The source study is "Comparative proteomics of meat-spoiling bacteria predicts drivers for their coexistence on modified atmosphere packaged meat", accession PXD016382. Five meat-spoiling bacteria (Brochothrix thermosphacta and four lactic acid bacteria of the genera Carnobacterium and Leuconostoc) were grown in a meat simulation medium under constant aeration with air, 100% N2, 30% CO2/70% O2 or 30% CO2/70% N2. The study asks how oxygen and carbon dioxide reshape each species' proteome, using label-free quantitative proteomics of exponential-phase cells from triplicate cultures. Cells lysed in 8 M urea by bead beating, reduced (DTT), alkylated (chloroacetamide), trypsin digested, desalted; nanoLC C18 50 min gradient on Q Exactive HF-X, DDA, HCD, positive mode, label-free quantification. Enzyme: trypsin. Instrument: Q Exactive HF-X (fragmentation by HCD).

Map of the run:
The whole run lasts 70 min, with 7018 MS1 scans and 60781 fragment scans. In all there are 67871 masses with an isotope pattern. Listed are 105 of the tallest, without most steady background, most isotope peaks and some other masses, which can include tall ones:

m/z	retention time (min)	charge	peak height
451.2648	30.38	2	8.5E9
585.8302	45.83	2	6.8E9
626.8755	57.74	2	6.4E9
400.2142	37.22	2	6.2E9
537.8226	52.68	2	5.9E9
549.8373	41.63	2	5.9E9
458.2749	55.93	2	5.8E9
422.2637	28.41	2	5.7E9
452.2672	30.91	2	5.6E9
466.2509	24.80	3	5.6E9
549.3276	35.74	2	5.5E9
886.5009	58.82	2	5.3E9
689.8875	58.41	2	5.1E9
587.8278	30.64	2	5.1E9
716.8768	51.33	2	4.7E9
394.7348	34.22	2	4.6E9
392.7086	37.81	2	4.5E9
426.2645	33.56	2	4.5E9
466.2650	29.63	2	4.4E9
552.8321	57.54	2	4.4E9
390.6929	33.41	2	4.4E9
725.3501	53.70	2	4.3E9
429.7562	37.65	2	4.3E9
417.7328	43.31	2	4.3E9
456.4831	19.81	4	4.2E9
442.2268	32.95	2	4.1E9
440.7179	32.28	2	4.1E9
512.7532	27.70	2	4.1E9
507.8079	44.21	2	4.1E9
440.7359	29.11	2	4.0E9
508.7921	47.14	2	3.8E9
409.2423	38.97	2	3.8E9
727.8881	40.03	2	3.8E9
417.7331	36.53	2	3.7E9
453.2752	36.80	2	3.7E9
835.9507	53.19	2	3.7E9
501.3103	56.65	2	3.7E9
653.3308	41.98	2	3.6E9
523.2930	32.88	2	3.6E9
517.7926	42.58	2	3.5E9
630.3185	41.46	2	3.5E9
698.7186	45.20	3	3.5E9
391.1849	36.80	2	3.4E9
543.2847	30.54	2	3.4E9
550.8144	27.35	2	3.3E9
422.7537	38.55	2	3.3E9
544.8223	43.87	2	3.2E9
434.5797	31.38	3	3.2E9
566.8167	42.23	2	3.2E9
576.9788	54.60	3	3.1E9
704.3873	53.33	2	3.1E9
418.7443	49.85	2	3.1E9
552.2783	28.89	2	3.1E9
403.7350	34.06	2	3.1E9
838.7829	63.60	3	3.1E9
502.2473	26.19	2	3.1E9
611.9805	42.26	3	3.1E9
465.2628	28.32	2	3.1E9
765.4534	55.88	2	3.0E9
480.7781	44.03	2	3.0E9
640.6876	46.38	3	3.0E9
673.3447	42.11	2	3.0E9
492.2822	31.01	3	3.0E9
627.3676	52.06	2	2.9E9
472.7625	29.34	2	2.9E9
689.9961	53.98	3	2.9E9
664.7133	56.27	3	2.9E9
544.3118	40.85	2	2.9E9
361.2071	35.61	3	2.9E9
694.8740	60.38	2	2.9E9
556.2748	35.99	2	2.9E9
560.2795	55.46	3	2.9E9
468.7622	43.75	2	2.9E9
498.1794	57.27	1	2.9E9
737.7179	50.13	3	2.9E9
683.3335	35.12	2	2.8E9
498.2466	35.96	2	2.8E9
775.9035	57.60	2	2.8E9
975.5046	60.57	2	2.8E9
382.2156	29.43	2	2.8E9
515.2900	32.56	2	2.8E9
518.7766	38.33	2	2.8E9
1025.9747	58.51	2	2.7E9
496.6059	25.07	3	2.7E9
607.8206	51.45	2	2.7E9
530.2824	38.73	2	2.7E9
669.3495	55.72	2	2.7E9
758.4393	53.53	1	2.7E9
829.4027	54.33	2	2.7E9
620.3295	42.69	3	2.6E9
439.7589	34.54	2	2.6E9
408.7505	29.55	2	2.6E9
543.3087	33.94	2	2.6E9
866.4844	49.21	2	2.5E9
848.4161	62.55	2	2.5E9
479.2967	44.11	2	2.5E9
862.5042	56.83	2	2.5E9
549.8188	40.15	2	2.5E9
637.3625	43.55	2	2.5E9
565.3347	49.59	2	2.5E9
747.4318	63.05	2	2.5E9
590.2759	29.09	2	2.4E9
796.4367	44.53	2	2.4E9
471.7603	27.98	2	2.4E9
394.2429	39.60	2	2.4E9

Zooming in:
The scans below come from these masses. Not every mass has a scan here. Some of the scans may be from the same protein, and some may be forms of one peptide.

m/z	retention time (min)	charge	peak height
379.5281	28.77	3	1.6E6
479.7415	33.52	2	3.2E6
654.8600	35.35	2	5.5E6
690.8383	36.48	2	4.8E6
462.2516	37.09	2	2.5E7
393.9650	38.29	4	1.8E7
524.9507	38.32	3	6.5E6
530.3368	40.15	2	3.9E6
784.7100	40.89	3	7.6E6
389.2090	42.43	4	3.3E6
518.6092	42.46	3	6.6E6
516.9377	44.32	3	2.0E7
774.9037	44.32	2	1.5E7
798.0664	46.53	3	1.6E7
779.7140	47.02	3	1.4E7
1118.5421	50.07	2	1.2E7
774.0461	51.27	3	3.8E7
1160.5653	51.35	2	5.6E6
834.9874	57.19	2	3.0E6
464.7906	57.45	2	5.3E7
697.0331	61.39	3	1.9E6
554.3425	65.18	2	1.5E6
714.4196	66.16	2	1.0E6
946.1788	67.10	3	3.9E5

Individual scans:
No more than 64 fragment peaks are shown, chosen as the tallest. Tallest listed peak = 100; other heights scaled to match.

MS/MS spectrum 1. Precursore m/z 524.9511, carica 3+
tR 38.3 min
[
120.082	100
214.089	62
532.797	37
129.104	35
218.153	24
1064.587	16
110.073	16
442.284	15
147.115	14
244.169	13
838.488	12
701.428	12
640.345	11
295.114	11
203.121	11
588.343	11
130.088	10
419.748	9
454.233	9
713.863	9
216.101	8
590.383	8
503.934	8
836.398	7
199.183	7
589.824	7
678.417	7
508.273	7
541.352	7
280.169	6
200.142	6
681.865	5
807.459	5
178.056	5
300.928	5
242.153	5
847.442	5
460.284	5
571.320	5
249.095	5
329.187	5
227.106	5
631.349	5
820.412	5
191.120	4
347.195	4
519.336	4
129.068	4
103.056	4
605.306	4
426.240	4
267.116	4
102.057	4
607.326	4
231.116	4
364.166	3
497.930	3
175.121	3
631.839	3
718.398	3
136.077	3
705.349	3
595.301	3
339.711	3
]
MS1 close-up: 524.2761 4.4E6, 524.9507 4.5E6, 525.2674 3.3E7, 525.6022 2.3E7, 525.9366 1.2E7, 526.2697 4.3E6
Sequence: LINHADDGFAFKPK
Chance of being right: 90%
From: Phospho-N-acetylmuramoyl-pentapeptide-transferase (mraY, A0ABM9UYR9)
Marked peaks: 110.073 [Imm-H], 120.082 [Imm-F], 129.104 [y1-H2O], 130.088 [y1-NH3], 147.115 [y1], 199.183 [a2], 244.169 [y2], 519.336 [y4], 705.349 [b13-NH3²⁺], 713.863 [b13²⁺], 836.398 [b8]
Apparently also in the isolation window: FM[+15.9949]TNPEHIQIEAK (3+), giving 218.153 [y2], 295.114 [b2], 347.195 [y3], 460.284 [y4], 588.343 [y5], 701.428 [y6], 838.488 [y7], 1064.587 [y9]

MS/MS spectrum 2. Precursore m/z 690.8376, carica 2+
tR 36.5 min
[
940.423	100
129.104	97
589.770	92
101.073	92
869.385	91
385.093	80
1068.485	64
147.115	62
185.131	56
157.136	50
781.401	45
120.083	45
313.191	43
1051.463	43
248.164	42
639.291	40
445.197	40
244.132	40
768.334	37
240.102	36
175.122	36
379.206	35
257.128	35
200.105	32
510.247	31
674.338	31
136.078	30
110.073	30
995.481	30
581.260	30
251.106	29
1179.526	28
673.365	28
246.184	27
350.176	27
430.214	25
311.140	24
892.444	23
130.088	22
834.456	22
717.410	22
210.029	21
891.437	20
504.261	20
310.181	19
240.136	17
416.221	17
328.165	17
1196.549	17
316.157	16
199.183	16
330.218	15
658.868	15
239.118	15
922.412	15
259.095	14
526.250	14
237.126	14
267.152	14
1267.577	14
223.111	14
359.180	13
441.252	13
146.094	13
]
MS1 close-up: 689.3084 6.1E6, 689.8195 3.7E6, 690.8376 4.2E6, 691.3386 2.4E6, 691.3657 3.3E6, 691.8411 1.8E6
Sequence: LAQQATEEMMTK
Chance of being right: 99%
From: VIT family protein (KII88_09415, A0AB35G1Y1)
Marked peaks: 101.073 [Imm-Q], 129.104 [y1-H2O], 130.088 [y1-NH3], 147.115 [y1], 157.136 [a2], 185.131 [b2], 200.105 [int AQ], 248.164 [y2], 257.128 [int QQ], 259.095 [int EE], 313.191 [b3], 328.165 [int AQQ], 379.206 [y3], 441.252 [b4], 510.247 [y4], 589.770 [y10-H2O²⁺], 639.291 [y5], 768.334 [y6], 869.385 [y7], 922.412 [y8-H2O], 940.423 [y8], 1051.463 [y9-NH3], 1068.485 [y9], 1179.526 [y10-NH3], 1196.549 [y10], 1267.577 [y11]

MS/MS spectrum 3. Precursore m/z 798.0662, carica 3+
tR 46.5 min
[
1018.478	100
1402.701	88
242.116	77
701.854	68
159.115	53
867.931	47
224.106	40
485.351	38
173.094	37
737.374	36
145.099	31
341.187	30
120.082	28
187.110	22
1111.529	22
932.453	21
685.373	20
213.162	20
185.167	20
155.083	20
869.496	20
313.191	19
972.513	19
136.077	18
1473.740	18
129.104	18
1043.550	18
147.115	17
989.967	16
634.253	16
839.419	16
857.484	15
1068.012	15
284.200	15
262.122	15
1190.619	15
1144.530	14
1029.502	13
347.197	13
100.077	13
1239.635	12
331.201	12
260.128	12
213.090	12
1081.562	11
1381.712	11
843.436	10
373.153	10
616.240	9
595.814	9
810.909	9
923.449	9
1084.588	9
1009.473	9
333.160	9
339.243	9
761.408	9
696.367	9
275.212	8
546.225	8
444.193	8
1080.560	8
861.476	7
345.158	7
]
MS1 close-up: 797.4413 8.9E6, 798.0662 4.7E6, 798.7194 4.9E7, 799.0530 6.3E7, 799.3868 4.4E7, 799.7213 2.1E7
Sequence: RVQTEALATNYDGEFSYVAEK via the M+1 peak
Chance of being right: 90%
From: VIT family protein (KII88_09415, A0AB35G1Y1)
Marked peaks: 120.082 [Imm-F], 129.104 [y1-H2O], 136.077 [Imm-Y], 147.115 [y1], 347.197 [y3], 685.373 [b6], 696.367 [y6], 843.436 [y7], 869.496 [b8], 1029.502 [y9], 1084.588 [b10], 1144.530 [y10]

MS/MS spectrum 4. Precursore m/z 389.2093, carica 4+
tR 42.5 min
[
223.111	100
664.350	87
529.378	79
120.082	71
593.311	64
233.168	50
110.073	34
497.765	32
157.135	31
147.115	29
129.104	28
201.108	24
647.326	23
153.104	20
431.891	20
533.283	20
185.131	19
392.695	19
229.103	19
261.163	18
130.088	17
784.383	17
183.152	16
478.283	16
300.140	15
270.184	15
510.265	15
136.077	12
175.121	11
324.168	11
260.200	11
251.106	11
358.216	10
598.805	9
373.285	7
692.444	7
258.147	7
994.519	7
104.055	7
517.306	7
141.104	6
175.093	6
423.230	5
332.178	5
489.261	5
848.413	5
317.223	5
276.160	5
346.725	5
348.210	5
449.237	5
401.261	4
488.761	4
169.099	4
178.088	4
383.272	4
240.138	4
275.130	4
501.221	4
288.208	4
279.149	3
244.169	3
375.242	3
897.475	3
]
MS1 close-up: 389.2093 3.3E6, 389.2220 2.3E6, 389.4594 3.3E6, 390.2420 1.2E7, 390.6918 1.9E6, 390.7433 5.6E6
Sequence: IFPMAPIHHSFEK
Chance of being right: 99%
From: Phospho-N-acetylmuramoyl-pentapeptide-transferase (mraY, A0ABM9UYR9)
Marked peaks: 104.055 [Imm-M], 110.073 [Imm-H], 120.082 [Imm-F], 129.104 [y1-H2O], 130.088 [y1-NH3], 147.115 [y1], 233.168 [a2], 258.147 [y2-H2O], 261.163 [b2], 276.160 [y2], 300.140 [int PMA], 324.168 [y5²⁺], 332.178 [y8³⁺], 348.210 [int PIH], 358.216 [b3], 392.695 [y6²⁺], 423.230 [y3], 431.891 [y11³⁺], 449.237 [y7²⁺], 488.761 [y8-H2O²⁺], 489.261 [b4], 497.765 [y8²⁺], 510.265 [y4], 533.283 [y9²⁺], 598.805 [y10²⁺], 647.326 [y5], 784.383 [y6], 897.475 [y7], 994.519 [y8]

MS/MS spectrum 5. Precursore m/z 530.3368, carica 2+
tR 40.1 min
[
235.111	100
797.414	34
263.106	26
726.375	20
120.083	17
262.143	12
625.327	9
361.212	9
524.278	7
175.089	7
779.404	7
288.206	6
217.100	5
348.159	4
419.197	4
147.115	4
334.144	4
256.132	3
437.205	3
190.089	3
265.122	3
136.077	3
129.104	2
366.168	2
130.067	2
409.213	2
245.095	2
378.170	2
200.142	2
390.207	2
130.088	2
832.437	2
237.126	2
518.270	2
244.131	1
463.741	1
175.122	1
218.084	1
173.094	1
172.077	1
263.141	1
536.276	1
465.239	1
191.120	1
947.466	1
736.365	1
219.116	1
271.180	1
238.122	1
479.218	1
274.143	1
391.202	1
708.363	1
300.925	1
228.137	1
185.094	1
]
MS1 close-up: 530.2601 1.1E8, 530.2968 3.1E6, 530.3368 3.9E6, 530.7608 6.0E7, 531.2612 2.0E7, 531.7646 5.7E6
Sequence: not identified

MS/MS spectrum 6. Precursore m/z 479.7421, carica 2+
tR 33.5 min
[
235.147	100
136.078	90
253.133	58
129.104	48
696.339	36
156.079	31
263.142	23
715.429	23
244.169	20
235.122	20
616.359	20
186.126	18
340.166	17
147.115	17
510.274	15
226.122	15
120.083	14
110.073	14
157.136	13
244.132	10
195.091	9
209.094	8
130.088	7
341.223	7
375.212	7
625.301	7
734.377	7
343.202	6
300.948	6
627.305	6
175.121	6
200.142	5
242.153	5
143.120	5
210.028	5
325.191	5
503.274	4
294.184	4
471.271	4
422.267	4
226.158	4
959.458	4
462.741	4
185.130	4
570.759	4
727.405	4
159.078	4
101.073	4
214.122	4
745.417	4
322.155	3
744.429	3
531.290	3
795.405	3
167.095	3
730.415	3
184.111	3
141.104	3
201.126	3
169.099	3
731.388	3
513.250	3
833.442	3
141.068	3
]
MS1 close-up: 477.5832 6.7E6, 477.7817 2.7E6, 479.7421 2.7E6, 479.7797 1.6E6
Sequence: YVADGISPH
Chance of being right: 99%
From: VIT family protein (KII88_09415, A0AB35G1Y1)
Marked peaks: 110.073 [Imm-H], 136.078 [Imm-Y], 156.079 [y1], 201.126 [int IS], 235.122 [y2-H2O], 235.147 [a2], 253.133 [y2], 263.142 [b2], 322.155 [y3-H2O], 340.166 [y3], 510.274 [y5], 625.301 [y6], 696.339 [y7], 795.405 [y8]

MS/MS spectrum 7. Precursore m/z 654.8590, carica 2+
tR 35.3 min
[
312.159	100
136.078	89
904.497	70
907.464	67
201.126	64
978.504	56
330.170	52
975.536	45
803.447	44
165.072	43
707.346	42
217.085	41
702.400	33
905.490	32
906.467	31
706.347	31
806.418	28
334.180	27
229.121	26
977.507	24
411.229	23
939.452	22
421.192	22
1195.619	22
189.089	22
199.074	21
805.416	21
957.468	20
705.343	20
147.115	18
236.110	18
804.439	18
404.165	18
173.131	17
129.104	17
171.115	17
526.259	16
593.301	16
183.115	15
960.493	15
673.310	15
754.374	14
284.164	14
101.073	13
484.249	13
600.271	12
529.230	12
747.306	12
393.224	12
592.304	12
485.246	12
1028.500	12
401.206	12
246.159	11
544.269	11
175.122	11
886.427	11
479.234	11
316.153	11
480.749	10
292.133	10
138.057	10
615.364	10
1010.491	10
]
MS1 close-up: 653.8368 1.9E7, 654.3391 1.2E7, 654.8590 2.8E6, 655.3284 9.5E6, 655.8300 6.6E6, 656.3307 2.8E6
Sequence: IGYATTSQQIAR
Chance of being right: 99%
From: Uncharacterized protein (KII88_05505, A0AB35FZN2)
Marked peaks: 101.073 [Imm-Q], 136.078 [Imm-Y], 171.115 [b2], 175.122 [y1], 246.159 [y2], 292.133 [int GYA], 334.180 [b3], 393.224 [y7-H2O²⁺], 615.364 [y5], 702.400 [y6], 803.447 [y7], 904.497 [y8], 975.536 [y9], 1195.619 [y11]

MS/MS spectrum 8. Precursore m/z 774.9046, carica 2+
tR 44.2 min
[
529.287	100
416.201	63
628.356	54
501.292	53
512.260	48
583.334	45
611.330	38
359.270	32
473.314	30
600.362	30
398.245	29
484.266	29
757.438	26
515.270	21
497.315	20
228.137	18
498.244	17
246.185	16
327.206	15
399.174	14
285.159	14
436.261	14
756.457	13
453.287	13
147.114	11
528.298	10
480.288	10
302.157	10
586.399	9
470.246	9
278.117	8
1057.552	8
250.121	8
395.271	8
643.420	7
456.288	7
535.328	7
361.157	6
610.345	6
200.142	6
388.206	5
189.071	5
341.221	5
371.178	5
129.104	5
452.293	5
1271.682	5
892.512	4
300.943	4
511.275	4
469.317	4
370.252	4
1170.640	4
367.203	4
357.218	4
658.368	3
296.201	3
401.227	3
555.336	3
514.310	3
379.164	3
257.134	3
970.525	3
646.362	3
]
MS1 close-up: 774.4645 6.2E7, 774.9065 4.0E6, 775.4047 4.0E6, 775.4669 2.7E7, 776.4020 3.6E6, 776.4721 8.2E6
Sequence: NYTISGNASLPHFK
Chance of being right: 90%
From: Cell division protein ZapA (zapA, A0AB35FY15)
Marked peaks: 129.104 [y1-H2O], 147.114 [y1], 250.121 [a2], 278.117 [b2], 361.157 [b3-H2O], 379.164 [b3], 511.275 [y4-NH3], 528.298 [y4], 529.287 [y10²⁺], 970.525 [y9], 1057.552 [y10], 1170.640 [y11], 1271.682 [y12]

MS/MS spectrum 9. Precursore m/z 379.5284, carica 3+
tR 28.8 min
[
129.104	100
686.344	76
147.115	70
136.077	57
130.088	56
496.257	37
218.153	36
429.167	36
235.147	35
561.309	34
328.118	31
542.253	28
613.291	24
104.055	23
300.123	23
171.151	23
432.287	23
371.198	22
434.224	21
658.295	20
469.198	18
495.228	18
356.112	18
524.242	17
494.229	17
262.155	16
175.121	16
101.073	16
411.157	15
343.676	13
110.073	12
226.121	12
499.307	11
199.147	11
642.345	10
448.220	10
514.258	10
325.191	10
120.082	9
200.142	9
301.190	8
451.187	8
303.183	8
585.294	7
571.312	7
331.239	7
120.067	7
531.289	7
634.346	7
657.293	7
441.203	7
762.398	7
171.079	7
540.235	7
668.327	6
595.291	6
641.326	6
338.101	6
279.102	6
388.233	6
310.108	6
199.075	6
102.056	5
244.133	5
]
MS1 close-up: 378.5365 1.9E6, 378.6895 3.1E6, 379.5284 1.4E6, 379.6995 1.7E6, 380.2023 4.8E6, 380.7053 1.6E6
Sequence: MDKQSLMQR
Chance of being right: 90%
From: VIT family protein (KII88_09415, A0AB35G1Y1)
Marked peaks: 101.073 [Imm-Q], 104.055 [Imm-M], 175.121 [y1], 303.183 [y2], 434.224 [y3], 634.346 [y5], 762.398 [y6]

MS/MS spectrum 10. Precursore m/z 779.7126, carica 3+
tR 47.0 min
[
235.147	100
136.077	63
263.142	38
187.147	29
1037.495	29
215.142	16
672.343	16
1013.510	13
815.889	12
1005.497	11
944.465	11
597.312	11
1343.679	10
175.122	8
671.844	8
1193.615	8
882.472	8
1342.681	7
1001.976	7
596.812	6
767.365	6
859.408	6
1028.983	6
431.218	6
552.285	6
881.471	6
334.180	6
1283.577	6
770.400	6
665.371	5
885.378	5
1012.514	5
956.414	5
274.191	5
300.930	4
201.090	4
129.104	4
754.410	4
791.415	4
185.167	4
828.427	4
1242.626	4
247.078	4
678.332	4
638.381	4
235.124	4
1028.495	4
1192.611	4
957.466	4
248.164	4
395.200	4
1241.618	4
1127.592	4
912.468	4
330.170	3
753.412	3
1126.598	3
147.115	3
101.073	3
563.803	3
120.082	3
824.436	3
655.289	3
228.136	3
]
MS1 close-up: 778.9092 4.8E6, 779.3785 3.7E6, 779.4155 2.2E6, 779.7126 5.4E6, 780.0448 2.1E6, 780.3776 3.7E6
Sequence: YVADGISPHLAQQATEEMM[+15.9949]TK via the M+1 peak
Chance of being right: 90%
Other candidates: YVADGISPHLAQQATEEM[+15.9949]MTK via the M+1 peak, probability 5%
From: VIT family protein (KII88_09415, A0AB35G1Y1)
Marked peaks (best match): 101.073 [Imm-Q], 129.104 [y1-H2O], 136.077 [Imm-Y], 147.115 [y1], 235.147 [a2], 248.164 [y2], 263.142 [b2], 334.180 [b3], 395.200 [y3], 655.289 [y5], 767.365 [y13²⁺], 815.889 [y14²⁺], 859.408 [y15²⁺], 885.378 [y7], 912.468 [y17-CH4SO²⁺], 944.465 [y17²⁺], 956.414 [y8], 1001.976 [y18²⁺], 1005.497 [y19-CH4SO²⁺], 1028.495 [y19-H2O²⁺], 1028.983 [y19-NH3²⁺], 1037.495 [y19²⁺], 1283.577 [y11]

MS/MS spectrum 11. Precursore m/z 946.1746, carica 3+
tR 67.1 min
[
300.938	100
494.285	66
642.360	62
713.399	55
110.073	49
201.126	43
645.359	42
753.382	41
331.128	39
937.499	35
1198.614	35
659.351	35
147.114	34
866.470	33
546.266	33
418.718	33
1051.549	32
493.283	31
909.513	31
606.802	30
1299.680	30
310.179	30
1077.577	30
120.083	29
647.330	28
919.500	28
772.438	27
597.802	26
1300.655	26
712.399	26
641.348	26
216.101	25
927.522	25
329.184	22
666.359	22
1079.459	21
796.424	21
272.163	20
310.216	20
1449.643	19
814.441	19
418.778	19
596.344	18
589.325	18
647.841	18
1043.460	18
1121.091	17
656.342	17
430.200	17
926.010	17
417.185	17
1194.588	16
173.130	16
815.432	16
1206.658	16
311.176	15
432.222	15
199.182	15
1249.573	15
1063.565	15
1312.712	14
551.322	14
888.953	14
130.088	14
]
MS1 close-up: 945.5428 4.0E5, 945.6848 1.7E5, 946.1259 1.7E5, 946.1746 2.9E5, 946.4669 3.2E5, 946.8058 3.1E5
Sequence: TVAPNLSQGDQTVLLTFNALSDQLYK
Chance of being right: 99%
From: Cell division protein ZapA (zapA, A0AB35FY15)
Marked peaks: 120.083 [Imm-F], 130.088 [y1-NH3], 147.114 [y1], 173.130 [a2], 201.126 [b2], 272.163 [b3], 310.179 [y2], 311.176 [int LSQ-H2O], 329.184 [int LSQ], 331.128 [int SDQ], 551.322 [y4], 596.344 [b6], 666.359 [y5], 753.382 [y6], 866.470 [y7], 919.500 [y8-H2O], 927.522 [y16²⁺], 937.499 [y8], 1051.549 [y9], 1077.577 [y19²⁺], 1121.091 [y20²⁺], 1194.588 [b12-H2O], 1198.614 [y10], 1299.680 [y11]

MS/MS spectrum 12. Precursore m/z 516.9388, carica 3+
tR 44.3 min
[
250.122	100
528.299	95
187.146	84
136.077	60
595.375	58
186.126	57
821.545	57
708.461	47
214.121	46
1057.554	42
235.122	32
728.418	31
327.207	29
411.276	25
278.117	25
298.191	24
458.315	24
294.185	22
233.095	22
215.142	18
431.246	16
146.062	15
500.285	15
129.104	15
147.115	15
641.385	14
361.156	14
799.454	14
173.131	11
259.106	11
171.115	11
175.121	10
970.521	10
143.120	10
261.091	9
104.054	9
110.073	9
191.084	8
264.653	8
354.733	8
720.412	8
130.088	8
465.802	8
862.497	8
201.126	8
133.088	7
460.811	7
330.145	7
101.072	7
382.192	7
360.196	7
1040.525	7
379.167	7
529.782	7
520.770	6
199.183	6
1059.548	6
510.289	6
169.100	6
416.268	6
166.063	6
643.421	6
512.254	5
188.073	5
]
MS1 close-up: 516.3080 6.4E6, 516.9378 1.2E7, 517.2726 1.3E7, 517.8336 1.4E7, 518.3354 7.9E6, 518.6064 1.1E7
Same neutral mass as scan 8, at another charge and at about the same time. Recurring here: scan 8's b2, b3, y1, y4, y9 and y10.
Sequence: NYTISGNASLPHFK
Chance of being right: 99%
From: Cell division protein ZapA (zapA, A0AB35FY15)
Marked peaks: 110.073 [Imm-H], 129.104 [y1-H2O], 130.088 [y1-NH3], 136.077 [Imm-Y], 147.115 [y1], 250.122 [a2], 259.106 [int SGN], 261.091 [b2-NH3], 264.653 [y4²⁺], 278.117 [b2], 294.185 [y2], 330.145 [int SGNA], 361.156 [b3-H2O], 379.167 [b3], 382.192 [int PHF], 431.246 [y3], 510.289 [y4-H2O], 520.770 [y10-NH3²⁺], 528.299 [y4], 641.385 [y5], 728.418 [y6], 799.454 [y7], 970.521 [y9], 1040.525 [y10-NH3], 1057.554 [y10]
Apparently also in the isolation window: NVLIHGLIR (2+), giving 175.121 [y1], 214.121 [b2], 327.207 [b3], 458.315 [y4], 595.375 [y5], 708.461 [y6], 821.545 [y7]

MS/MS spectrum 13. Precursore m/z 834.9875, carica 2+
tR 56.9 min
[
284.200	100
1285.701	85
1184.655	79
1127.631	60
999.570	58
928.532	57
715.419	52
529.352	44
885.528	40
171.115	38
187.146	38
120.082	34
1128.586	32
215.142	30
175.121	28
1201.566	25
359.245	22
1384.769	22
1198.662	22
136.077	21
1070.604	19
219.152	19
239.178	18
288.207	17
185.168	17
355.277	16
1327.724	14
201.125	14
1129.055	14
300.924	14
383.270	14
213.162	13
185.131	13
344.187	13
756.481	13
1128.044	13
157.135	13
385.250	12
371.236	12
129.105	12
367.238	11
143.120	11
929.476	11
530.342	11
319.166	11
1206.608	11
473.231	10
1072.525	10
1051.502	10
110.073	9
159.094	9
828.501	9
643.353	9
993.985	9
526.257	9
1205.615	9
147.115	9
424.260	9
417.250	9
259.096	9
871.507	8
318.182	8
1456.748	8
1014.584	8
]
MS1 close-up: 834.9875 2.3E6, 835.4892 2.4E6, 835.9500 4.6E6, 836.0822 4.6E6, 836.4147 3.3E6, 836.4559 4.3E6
Sequence: unassigned

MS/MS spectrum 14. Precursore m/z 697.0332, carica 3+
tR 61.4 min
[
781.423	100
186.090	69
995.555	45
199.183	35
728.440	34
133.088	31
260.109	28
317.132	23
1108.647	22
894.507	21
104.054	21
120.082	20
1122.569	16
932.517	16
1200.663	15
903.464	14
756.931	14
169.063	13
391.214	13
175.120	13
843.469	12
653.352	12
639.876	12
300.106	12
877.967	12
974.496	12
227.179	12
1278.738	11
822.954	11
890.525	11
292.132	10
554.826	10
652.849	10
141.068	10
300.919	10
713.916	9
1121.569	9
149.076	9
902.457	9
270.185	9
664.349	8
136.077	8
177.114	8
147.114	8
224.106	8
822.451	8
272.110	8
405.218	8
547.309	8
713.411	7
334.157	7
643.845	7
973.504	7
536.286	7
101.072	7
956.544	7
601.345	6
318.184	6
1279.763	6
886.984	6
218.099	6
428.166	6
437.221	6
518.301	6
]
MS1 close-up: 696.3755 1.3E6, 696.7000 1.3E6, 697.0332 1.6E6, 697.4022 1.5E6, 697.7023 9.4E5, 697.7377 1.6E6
Sequence: ANMQMSFGLLTLPHQLMR via the M+1 peak
Chance of being right: 90%
From: Ribosomal RNA large subunit methyltransferase H (rlmH, A0AB35G204)
Marked peaks: 101.072 [Imm-Q], 104.054 [Imm-M], 120.082 [Imm-F], 169.063 [b2-NH3], 175.120 [y1], 186.090 [b2], 260.109 [int MQ], 292.132 [int SFG], 300.106 [b3-NH3], 317.132 [b3], 318.184 [int FGL], 391.214 [y6²⁺], 405.218 [int SFGL], 428.166 [b4-NH3], 547.309 [y4], 554.826 [y9²⁺], 639.876 [y11²⁺], 713.411 [y12²⁺], 713.916 [y12²⁺+i], 756.931 [y13²⁺], 781.423 [y6], 822.451 [y14²⁺], 822.954 [y14²⁺+i], 877.967 [y15-NH3²⁺], 894.507 [y7], 995.555 [y8], 1108.647 [y9], 1278.738 [y11]
Apparently also in the isolation window: IIADLHVQPFIDPLTEIR (3+), giving 227.179 [b2], 518.301 [y4], 728.440 [y6], 843.469 [y7], 890.525 [b8]

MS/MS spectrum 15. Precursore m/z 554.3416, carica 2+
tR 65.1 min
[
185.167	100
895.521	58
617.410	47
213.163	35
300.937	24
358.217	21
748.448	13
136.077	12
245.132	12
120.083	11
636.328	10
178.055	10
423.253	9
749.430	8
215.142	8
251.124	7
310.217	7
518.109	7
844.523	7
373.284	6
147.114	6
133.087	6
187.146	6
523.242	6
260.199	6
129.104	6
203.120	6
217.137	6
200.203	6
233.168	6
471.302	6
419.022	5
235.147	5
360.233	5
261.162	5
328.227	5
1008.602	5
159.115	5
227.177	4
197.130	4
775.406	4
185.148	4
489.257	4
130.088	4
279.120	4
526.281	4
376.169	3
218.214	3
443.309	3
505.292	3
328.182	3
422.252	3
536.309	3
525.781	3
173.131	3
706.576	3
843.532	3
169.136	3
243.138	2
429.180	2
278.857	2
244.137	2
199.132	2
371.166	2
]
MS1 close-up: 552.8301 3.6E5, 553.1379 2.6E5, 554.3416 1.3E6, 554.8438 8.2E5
Sequence: VIFMPFLIK
Chance of being right: 99%
From: Phospho-N-acetylmuramoyl-pentapeptide-transferase (mraY, A0ABM9UYR9)
Marked peaks: 120.083 [Imm-F], 129.104 [y1-H2O], 130.088 [y1-NH3], 147.114 [y1], 185.167 [a2], 213.163 [b2], 217.137 [int PF-CO], 227.177 [int LI], 233.168 [int IF-CO], 245.132 [int PF], 251.124 [int FM-CO], 260.199 [y2], 261.162 [int IF], 279.120 [int FM], 358.217 [int PFL], 360.233 [b3], 373.284 [y3], 471.302 [int PFLI], 489.257 [int IFMP], 523.242 [int FMPF], 617.410 [y5], 748.448 [y6], 895.521 [y7], 1008.602 [y8]

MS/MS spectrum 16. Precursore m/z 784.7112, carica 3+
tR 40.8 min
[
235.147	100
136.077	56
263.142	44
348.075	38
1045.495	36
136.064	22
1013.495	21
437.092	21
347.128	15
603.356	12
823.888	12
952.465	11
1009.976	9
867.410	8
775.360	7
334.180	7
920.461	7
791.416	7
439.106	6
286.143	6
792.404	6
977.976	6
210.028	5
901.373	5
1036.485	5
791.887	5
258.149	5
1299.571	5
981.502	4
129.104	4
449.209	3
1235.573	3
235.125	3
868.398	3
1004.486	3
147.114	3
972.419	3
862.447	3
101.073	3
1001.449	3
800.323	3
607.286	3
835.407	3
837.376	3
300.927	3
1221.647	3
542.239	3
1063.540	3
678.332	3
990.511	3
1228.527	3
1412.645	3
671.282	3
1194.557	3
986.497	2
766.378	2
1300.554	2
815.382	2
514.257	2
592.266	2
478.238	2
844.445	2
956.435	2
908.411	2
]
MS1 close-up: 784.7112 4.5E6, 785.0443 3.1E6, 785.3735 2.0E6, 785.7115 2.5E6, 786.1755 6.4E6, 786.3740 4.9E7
Sequence: YVADGISPHLAQQATEEM[+15.9949]M[+15.9949]TK
Chance of being right: 99%
From: VIT family protein (KII88_09415, A0AB35G1Y1)
Marked peaks: 101.073 [Imm-Q], 129.104 [y1-H2O], 136.077 [Imm-Y], 147.114 [y1], 235.147 [a2], 258.149 [int GIS], 263.142 [b2], 286.143 [int VAD], 334.180 [b3], 449.209 [b4], 478.238 [y4-CH4SO], 542.239 [y4], 607.286 [y5-CH4SO], 671.282 [y5], 775.360 [y13²⁺], 791.887 [y14-CH4SO²⁺], 800.323 [y6], 815.382 [y14-NH3²⁺], 823.888 [y14²⁺], 835.407 [y15-CH4SO²⁺], 837.376 [y7-CH4SO], 867.410 [y15²⁺], 901.373 [y7], 908.411 [y8-CH4SO], 920.461 [y17-CH4SO²⁺], 952.465 [y17²⁺], 972.419 [y8], 977.976 [y18-CH4SO²⁺], 1001.449 [y18-NH3²⁺], 1009.976 [y18²⁺], 1013.495 [y19-CH4SO²⁺], 1036.485 [y19-H2O²⁺], 1045.495 [y19²⁺], 1228.527 [y10], 1235.573 [y11-CH4SO], 1299.571 [y11], 1412.645 [y12]

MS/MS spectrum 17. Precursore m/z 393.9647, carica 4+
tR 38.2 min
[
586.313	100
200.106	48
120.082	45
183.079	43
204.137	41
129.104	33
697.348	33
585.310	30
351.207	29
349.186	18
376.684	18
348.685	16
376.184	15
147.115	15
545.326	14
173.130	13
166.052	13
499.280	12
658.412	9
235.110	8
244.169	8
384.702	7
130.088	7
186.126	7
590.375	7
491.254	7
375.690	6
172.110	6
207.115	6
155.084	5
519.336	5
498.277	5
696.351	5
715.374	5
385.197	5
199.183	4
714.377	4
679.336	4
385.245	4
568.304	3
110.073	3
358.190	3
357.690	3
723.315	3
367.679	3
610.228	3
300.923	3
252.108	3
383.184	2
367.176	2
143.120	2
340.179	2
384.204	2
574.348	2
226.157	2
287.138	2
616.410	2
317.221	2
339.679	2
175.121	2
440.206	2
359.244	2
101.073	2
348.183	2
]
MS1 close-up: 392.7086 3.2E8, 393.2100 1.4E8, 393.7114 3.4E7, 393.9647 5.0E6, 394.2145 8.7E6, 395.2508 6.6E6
The same neutral mass as scan 1, at another charge and at about the same time. Recurring here: that scan's y1, y2 and y4.
Sequence: LINHADDGFAFKPK
Chance of being right: 90%
From: Phospho-N-acetylmuramoyl-pentapeptide-transferase (mraY, A0ABM9UYR9)
Marked peaks: 110.073 [Imm-H], 120.082 [Imm-F], 129.104 [y1-H2O], 130.088 [y1-NH3], 147.115 [y1], 199.183 [a2], 244.169 [y2], 519.336 [y4], 590.375 [y5]

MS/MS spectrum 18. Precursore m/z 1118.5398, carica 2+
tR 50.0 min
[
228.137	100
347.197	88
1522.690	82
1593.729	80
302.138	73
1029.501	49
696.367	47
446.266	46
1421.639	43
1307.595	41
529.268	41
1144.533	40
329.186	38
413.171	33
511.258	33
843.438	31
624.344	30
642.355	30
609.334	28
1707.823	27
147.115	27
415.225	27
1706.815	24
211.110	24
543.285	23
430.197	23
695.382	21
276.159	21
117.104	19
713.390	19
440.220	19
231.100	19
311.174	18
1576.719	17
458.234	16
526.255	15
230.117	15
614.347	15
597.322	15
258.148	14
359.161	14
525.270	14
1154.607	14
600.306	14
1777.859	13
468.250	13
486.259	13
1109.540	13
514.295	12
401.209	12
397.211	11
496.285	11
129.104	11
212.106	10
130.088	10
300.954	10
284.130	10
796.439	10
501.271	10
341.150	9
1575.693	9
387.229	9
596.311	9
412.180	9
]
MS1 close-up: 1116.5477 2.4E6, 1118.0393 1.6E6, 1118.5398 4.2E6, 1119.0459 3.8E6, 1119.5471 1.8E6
Sequence: VQTEALATNYDGEFSYVAEK via the M+1 peak
Chance of being right: 99%
From: VIT family protein (KII88_09415, A0AB35G1Y1)
Marked peaks: 129.104 [y1-H2O], 130.088 [y1-NH3], 147.115 [y1], 211.110 [b2-NH3], 212.106 [int QT-H2O], 228.137 [b2], 230.117 [int QT], 231.100 [int TE], 258.148 [y2-H2O], 276.159 [y2], 284.130 [int TEA-H2O], 302.138 [int TEA], 311.174 [b3-H2O], 329.186 [b3], 341.150 [int QTE-H2O], 347.197 [y3], 359.161 [int QTE], 415.225 [int TEAL], 430.197 [int QTEA], 440.220 [b4-H2O], 446.266 [y4], 458.234 [b4], 501.271 [a5], 511.258 [b5-H2O], 529.268 [b5], 609.334 [y5], 624.344 [b6-H2O], 642.355 [b6], 695.382 [b7-H2O], 696.367 [y6], 713.390 [b7], 843.438 [y7], 1029.501 [y9], 1144.533 [y10], 1307.595 [y11], 1421.639 [y12], 1522.690 [y13], 1593.729 [y14], 1706.815 [y15], 1707.823 [y15+i], 1777.859 [y16]

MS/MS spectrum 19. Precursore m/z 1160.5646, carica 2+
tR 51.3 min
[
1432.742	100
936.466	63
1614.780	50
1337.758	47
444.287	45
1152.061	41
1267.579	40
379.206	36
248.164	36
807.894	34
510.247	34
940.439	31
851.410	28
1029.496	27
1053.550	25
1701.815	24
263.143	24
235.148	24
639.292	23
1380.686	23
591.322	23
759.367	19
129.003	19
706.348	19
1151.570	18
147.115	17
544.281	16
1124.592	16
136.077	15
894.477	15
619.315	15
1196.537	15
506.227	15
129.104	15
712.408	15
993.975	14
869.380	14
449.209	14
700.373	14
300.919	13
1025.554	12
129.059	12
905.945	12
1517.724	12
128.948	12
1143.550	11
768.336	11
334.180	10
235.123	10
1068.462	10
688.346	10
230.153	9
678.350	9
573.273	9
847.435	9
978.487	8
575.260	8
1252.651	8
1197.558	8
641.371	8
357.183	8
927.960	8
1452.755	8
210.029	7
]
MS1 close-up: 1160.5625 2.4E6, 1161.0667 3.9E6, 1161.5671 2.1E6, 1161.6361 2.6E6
Against scan 16, this peptide measures about 32.00 Da lighter. The peaks in common include that scan's b2, b3, b4 and y1. Shifted by that mass: that scan's y4 to 510.247, y5 to 639.292, y6 to 768.336, y7 to 869.380, y10 to 1196.537.
Sequence: YVADGISPHLAQQATEEMMTK
Chance of being right: 99%
From: VIT family protein (KII88_09415, A0AB35G1Y1)
Marked peaks: 129.104 [y1-H2O], 136.077 [Imm-Y], 147.115 [y1], 230.153 [y2-H2O], 235.123 [int PH], 235.148 [a2], 248.164 [y2], 263.143 [b2], 334.180 [b3], 357.183 [int ADGI], 379.206 [y3], 449.209 [b4], 506.227 [b5], 510.247 [y4], 591.322 [a6], 619.315 [b6], 639.292 [y5], 678.350 [a7], 706.348 [b7], 759.367 [y13²⁺], 768.336 [y6], 807.894 [y14²⁺], 851.410 [y15²⁺], 869.380 [y7], 905.945 [b17²⁺], 927.960 [y17-NH3²⁺], 936.466 [y17²⁺], 993.975 [y18²⁺], 1025.554 [a10], 1029.496 [y19²⁺], 1053.550 [b10], 1124.592 [b11], 1151.570 [prec-H2O²⁺], 1152.061 [prec-NH3²⁺], 1196.537 [y10], 1252.651 [b12], 1267.579 [y11], 1517.724 [y13], 1614.780 [y14], 1701.815 [y15]

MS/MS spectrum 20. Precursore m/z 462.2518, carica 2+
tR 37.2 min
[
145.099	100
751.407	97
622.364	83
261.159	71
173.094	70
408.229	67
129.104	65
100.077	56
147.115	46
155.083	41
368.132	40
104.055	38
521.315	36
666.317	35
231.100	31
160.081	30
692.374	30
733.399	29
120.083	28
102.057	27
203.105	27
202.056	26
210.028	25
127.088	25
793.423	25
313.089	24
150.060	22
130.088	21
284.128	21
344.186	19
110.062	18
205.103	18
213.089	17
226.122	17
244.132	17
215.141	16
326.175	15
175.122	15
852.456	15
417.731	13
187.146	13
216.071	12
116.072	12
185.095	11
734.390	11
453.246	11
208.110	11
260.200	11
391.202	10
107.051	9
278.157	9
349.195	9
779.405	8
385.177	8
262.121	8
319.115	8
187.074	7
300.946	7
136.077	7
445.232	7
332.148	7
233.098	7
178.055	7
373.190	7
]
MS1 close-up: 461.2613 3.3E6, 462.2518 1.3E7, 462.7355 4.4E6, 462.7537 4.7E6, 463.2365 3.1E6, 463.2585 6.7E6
Sequence: ATETLFNK
Chance of being right: 99%
From: Cell division protein ZapA (zapA, A0AB35FY15)
Marked peaks: 102.057 [Imm-E], 120.083 [Imm-F], 129.104 [y1-H2O], 130.088 [y1-NH3], 145.099 [a2], 147.115 [y1], 155.083 [b2-H2O], 173.094 [b2], 187.146 [int TL-CO], 203.105 [int TE-CO], 213.089 [int TE-H2O], 215.141 [int TL], 231.100 [int TE], 244.132 [y2-NH3], 261.159 [y2], 262.121 [int FN], 284.128 [b3-H2O], 326.175 [int ETL-H2O], 332.148 [int TET], 344.186 [int ETL], 385.177 [b4-H2O], 391.202 [y3-NH3], 408.229 [y3], 417.731 [y7-H2O²⁺], 445.232 [int TETL], 453.246 [prec-H2O²⁺], 521.315 [y4], 622.364 [y5], 733.399 [y6-H2O], 751.407 [y6], 852.456 [y7]

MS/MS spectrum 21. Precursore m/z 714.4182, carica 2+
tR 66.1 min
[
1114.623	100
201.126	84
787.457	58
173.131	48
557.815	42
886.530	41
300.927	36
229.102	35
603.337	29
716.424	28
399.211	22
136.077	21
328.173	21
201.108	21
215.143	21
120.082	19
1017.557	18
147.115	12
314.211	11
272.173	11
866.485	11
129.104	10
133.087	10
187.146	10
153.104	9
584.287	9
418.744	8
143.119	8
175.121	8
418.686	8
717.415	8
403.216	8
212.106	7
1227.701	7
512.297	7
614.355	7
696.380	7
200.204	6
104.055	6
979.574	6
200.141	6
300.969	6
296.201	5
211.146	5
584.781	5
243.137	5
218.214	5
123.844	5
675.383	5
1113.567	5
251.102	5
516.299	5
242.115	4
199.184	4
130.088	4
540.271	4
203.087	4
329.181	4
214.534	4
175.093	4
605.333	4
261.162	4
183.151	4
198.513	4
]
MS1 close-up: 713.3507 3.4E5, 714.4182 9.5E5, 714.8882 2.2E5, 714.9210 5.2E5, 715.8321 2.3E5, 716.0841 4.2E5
Sequence: SILPMVAISLMPR
Chance of being right: 99%
From: VIT family protein (KII88_09415, A0AB35G1Y1)
Marked peaks: 104.055 [Imm-M], 173.131 [a2], 175.121 [y1], 183.151 [int LP-CO], 201.108 [int PM-CO], 201.126 [b2], 211.146 [int LP], 229.102 [int PM], 272.173 [y2], 296.201 [b3-H2O], 314.211 [b3], 328.173 [int PMV], 399.211 [int PMVA], 403.216 [y3], 512.297 [int PMVAI], 516.299 [y4], 557.815 [y10²⁺], 603.337 [y5], 614.355 [y11²⁺], 716.424 [y6], 787.457 [y7], 886.530 [y8], 1017.557 [y9], 1114.623 [y10], 1227.701 [y11]

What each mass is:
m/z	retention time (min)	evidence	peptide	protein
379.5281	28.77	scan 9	MDKQSLMQR	VIT family protein (A0AB35G1Y1)
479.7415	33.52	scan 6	YVADGISPH	VIT family protein (A0AB35G1Y1)
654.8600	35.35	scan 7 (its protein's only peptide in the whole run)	IGYATTSQQIAR	Uncharacterized protein (A0AB35FZN2) (rests on one peptide)
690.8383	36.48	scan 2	LAQQATEEMMTK	VIT family protein (A0AB35G1Y1)
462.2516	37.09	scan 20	ATETLFNK	zapA
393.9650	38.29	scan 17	LINHADDGFAFKPK	mraY
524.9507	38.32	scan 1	LINHADDGFAFKPK	mraY
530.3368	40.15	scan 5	unknown	-
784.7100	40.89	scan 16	YVADGISPHLAQQATEEM[+15.9949]M[+15.9949]TK	VIT family protein (A0AB35G1Y1)
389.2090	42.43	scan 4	IFPMAPIHHSFEK	mraY
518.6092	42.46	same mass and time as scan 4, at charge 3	IFPMAPIHHSFEK	mraY
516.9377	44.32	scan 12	NYTISGNASLPHFK	zapA
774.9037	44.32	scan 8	NYTISGNASLPHFK	zapA
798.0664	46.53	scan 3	RVQTEALATNYDGEFSYVAEK via the M+1 peak	VIT family protein (A0AB35G1Y1)
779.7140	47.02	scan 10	YVADGISPHLAQQATEEMM[+15.9949]TK via the M+1 peak (site uncertain)	VIT family protein (A0AB35G1Y1)
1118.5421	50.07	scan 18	VQTEALATNYDGEFSYVAEK via the M+1 peak	VIT family protein (A0AB35G1Y1)
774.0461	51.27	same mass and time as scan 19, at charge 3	YVADGISPHLAQQATEEMMTK	VIT family protein (A0AB35G1Y1)
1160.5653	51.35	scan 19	YVADGISPHLAQQATEEMMTK	VIT family protein (A0AB35G1Y1)
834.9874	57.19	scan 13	unknown	-
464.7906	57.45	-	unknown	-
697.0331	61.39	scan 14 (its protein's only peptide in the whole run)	ANMQMSFGLLTLPHQLMR via the M+1 peak	rlmH (rests on one peptide)
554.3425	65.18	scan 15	VIFMPFLIK	mraY
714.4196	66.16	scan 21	SILPMVAISLMPR	VIT family protein (A0AB35G1Y1)
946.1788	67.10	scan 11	TVAPNLSQGDQTVLLTFNALSDQLYK	zapA

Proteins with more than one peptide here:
- Scans 1, 4, 15 and 17: 3 peptides of Phospho-N-acetylmuramoyl-pentapeptide-transferase (mraY, A0ABM9UYR9). These scans cover residues 16-24, 102-115 and 280-292 of its 320 residues.
- Scans 2, 3, 6, 9, 10, 16, 18, 19 and 21: 7 peptides of VIT family protein (KII88_09415, A0AB35G1Y1). These scans cover residues 1-9, 79-120 and 156-168 of its 224 residues.
- Scans 8, 11, 12 and 20: 3 peptides of Cell division protein ZapA (zapA, A0AB35FY15). These scans cover residues 18-39 and 46-71 of its 132 residues.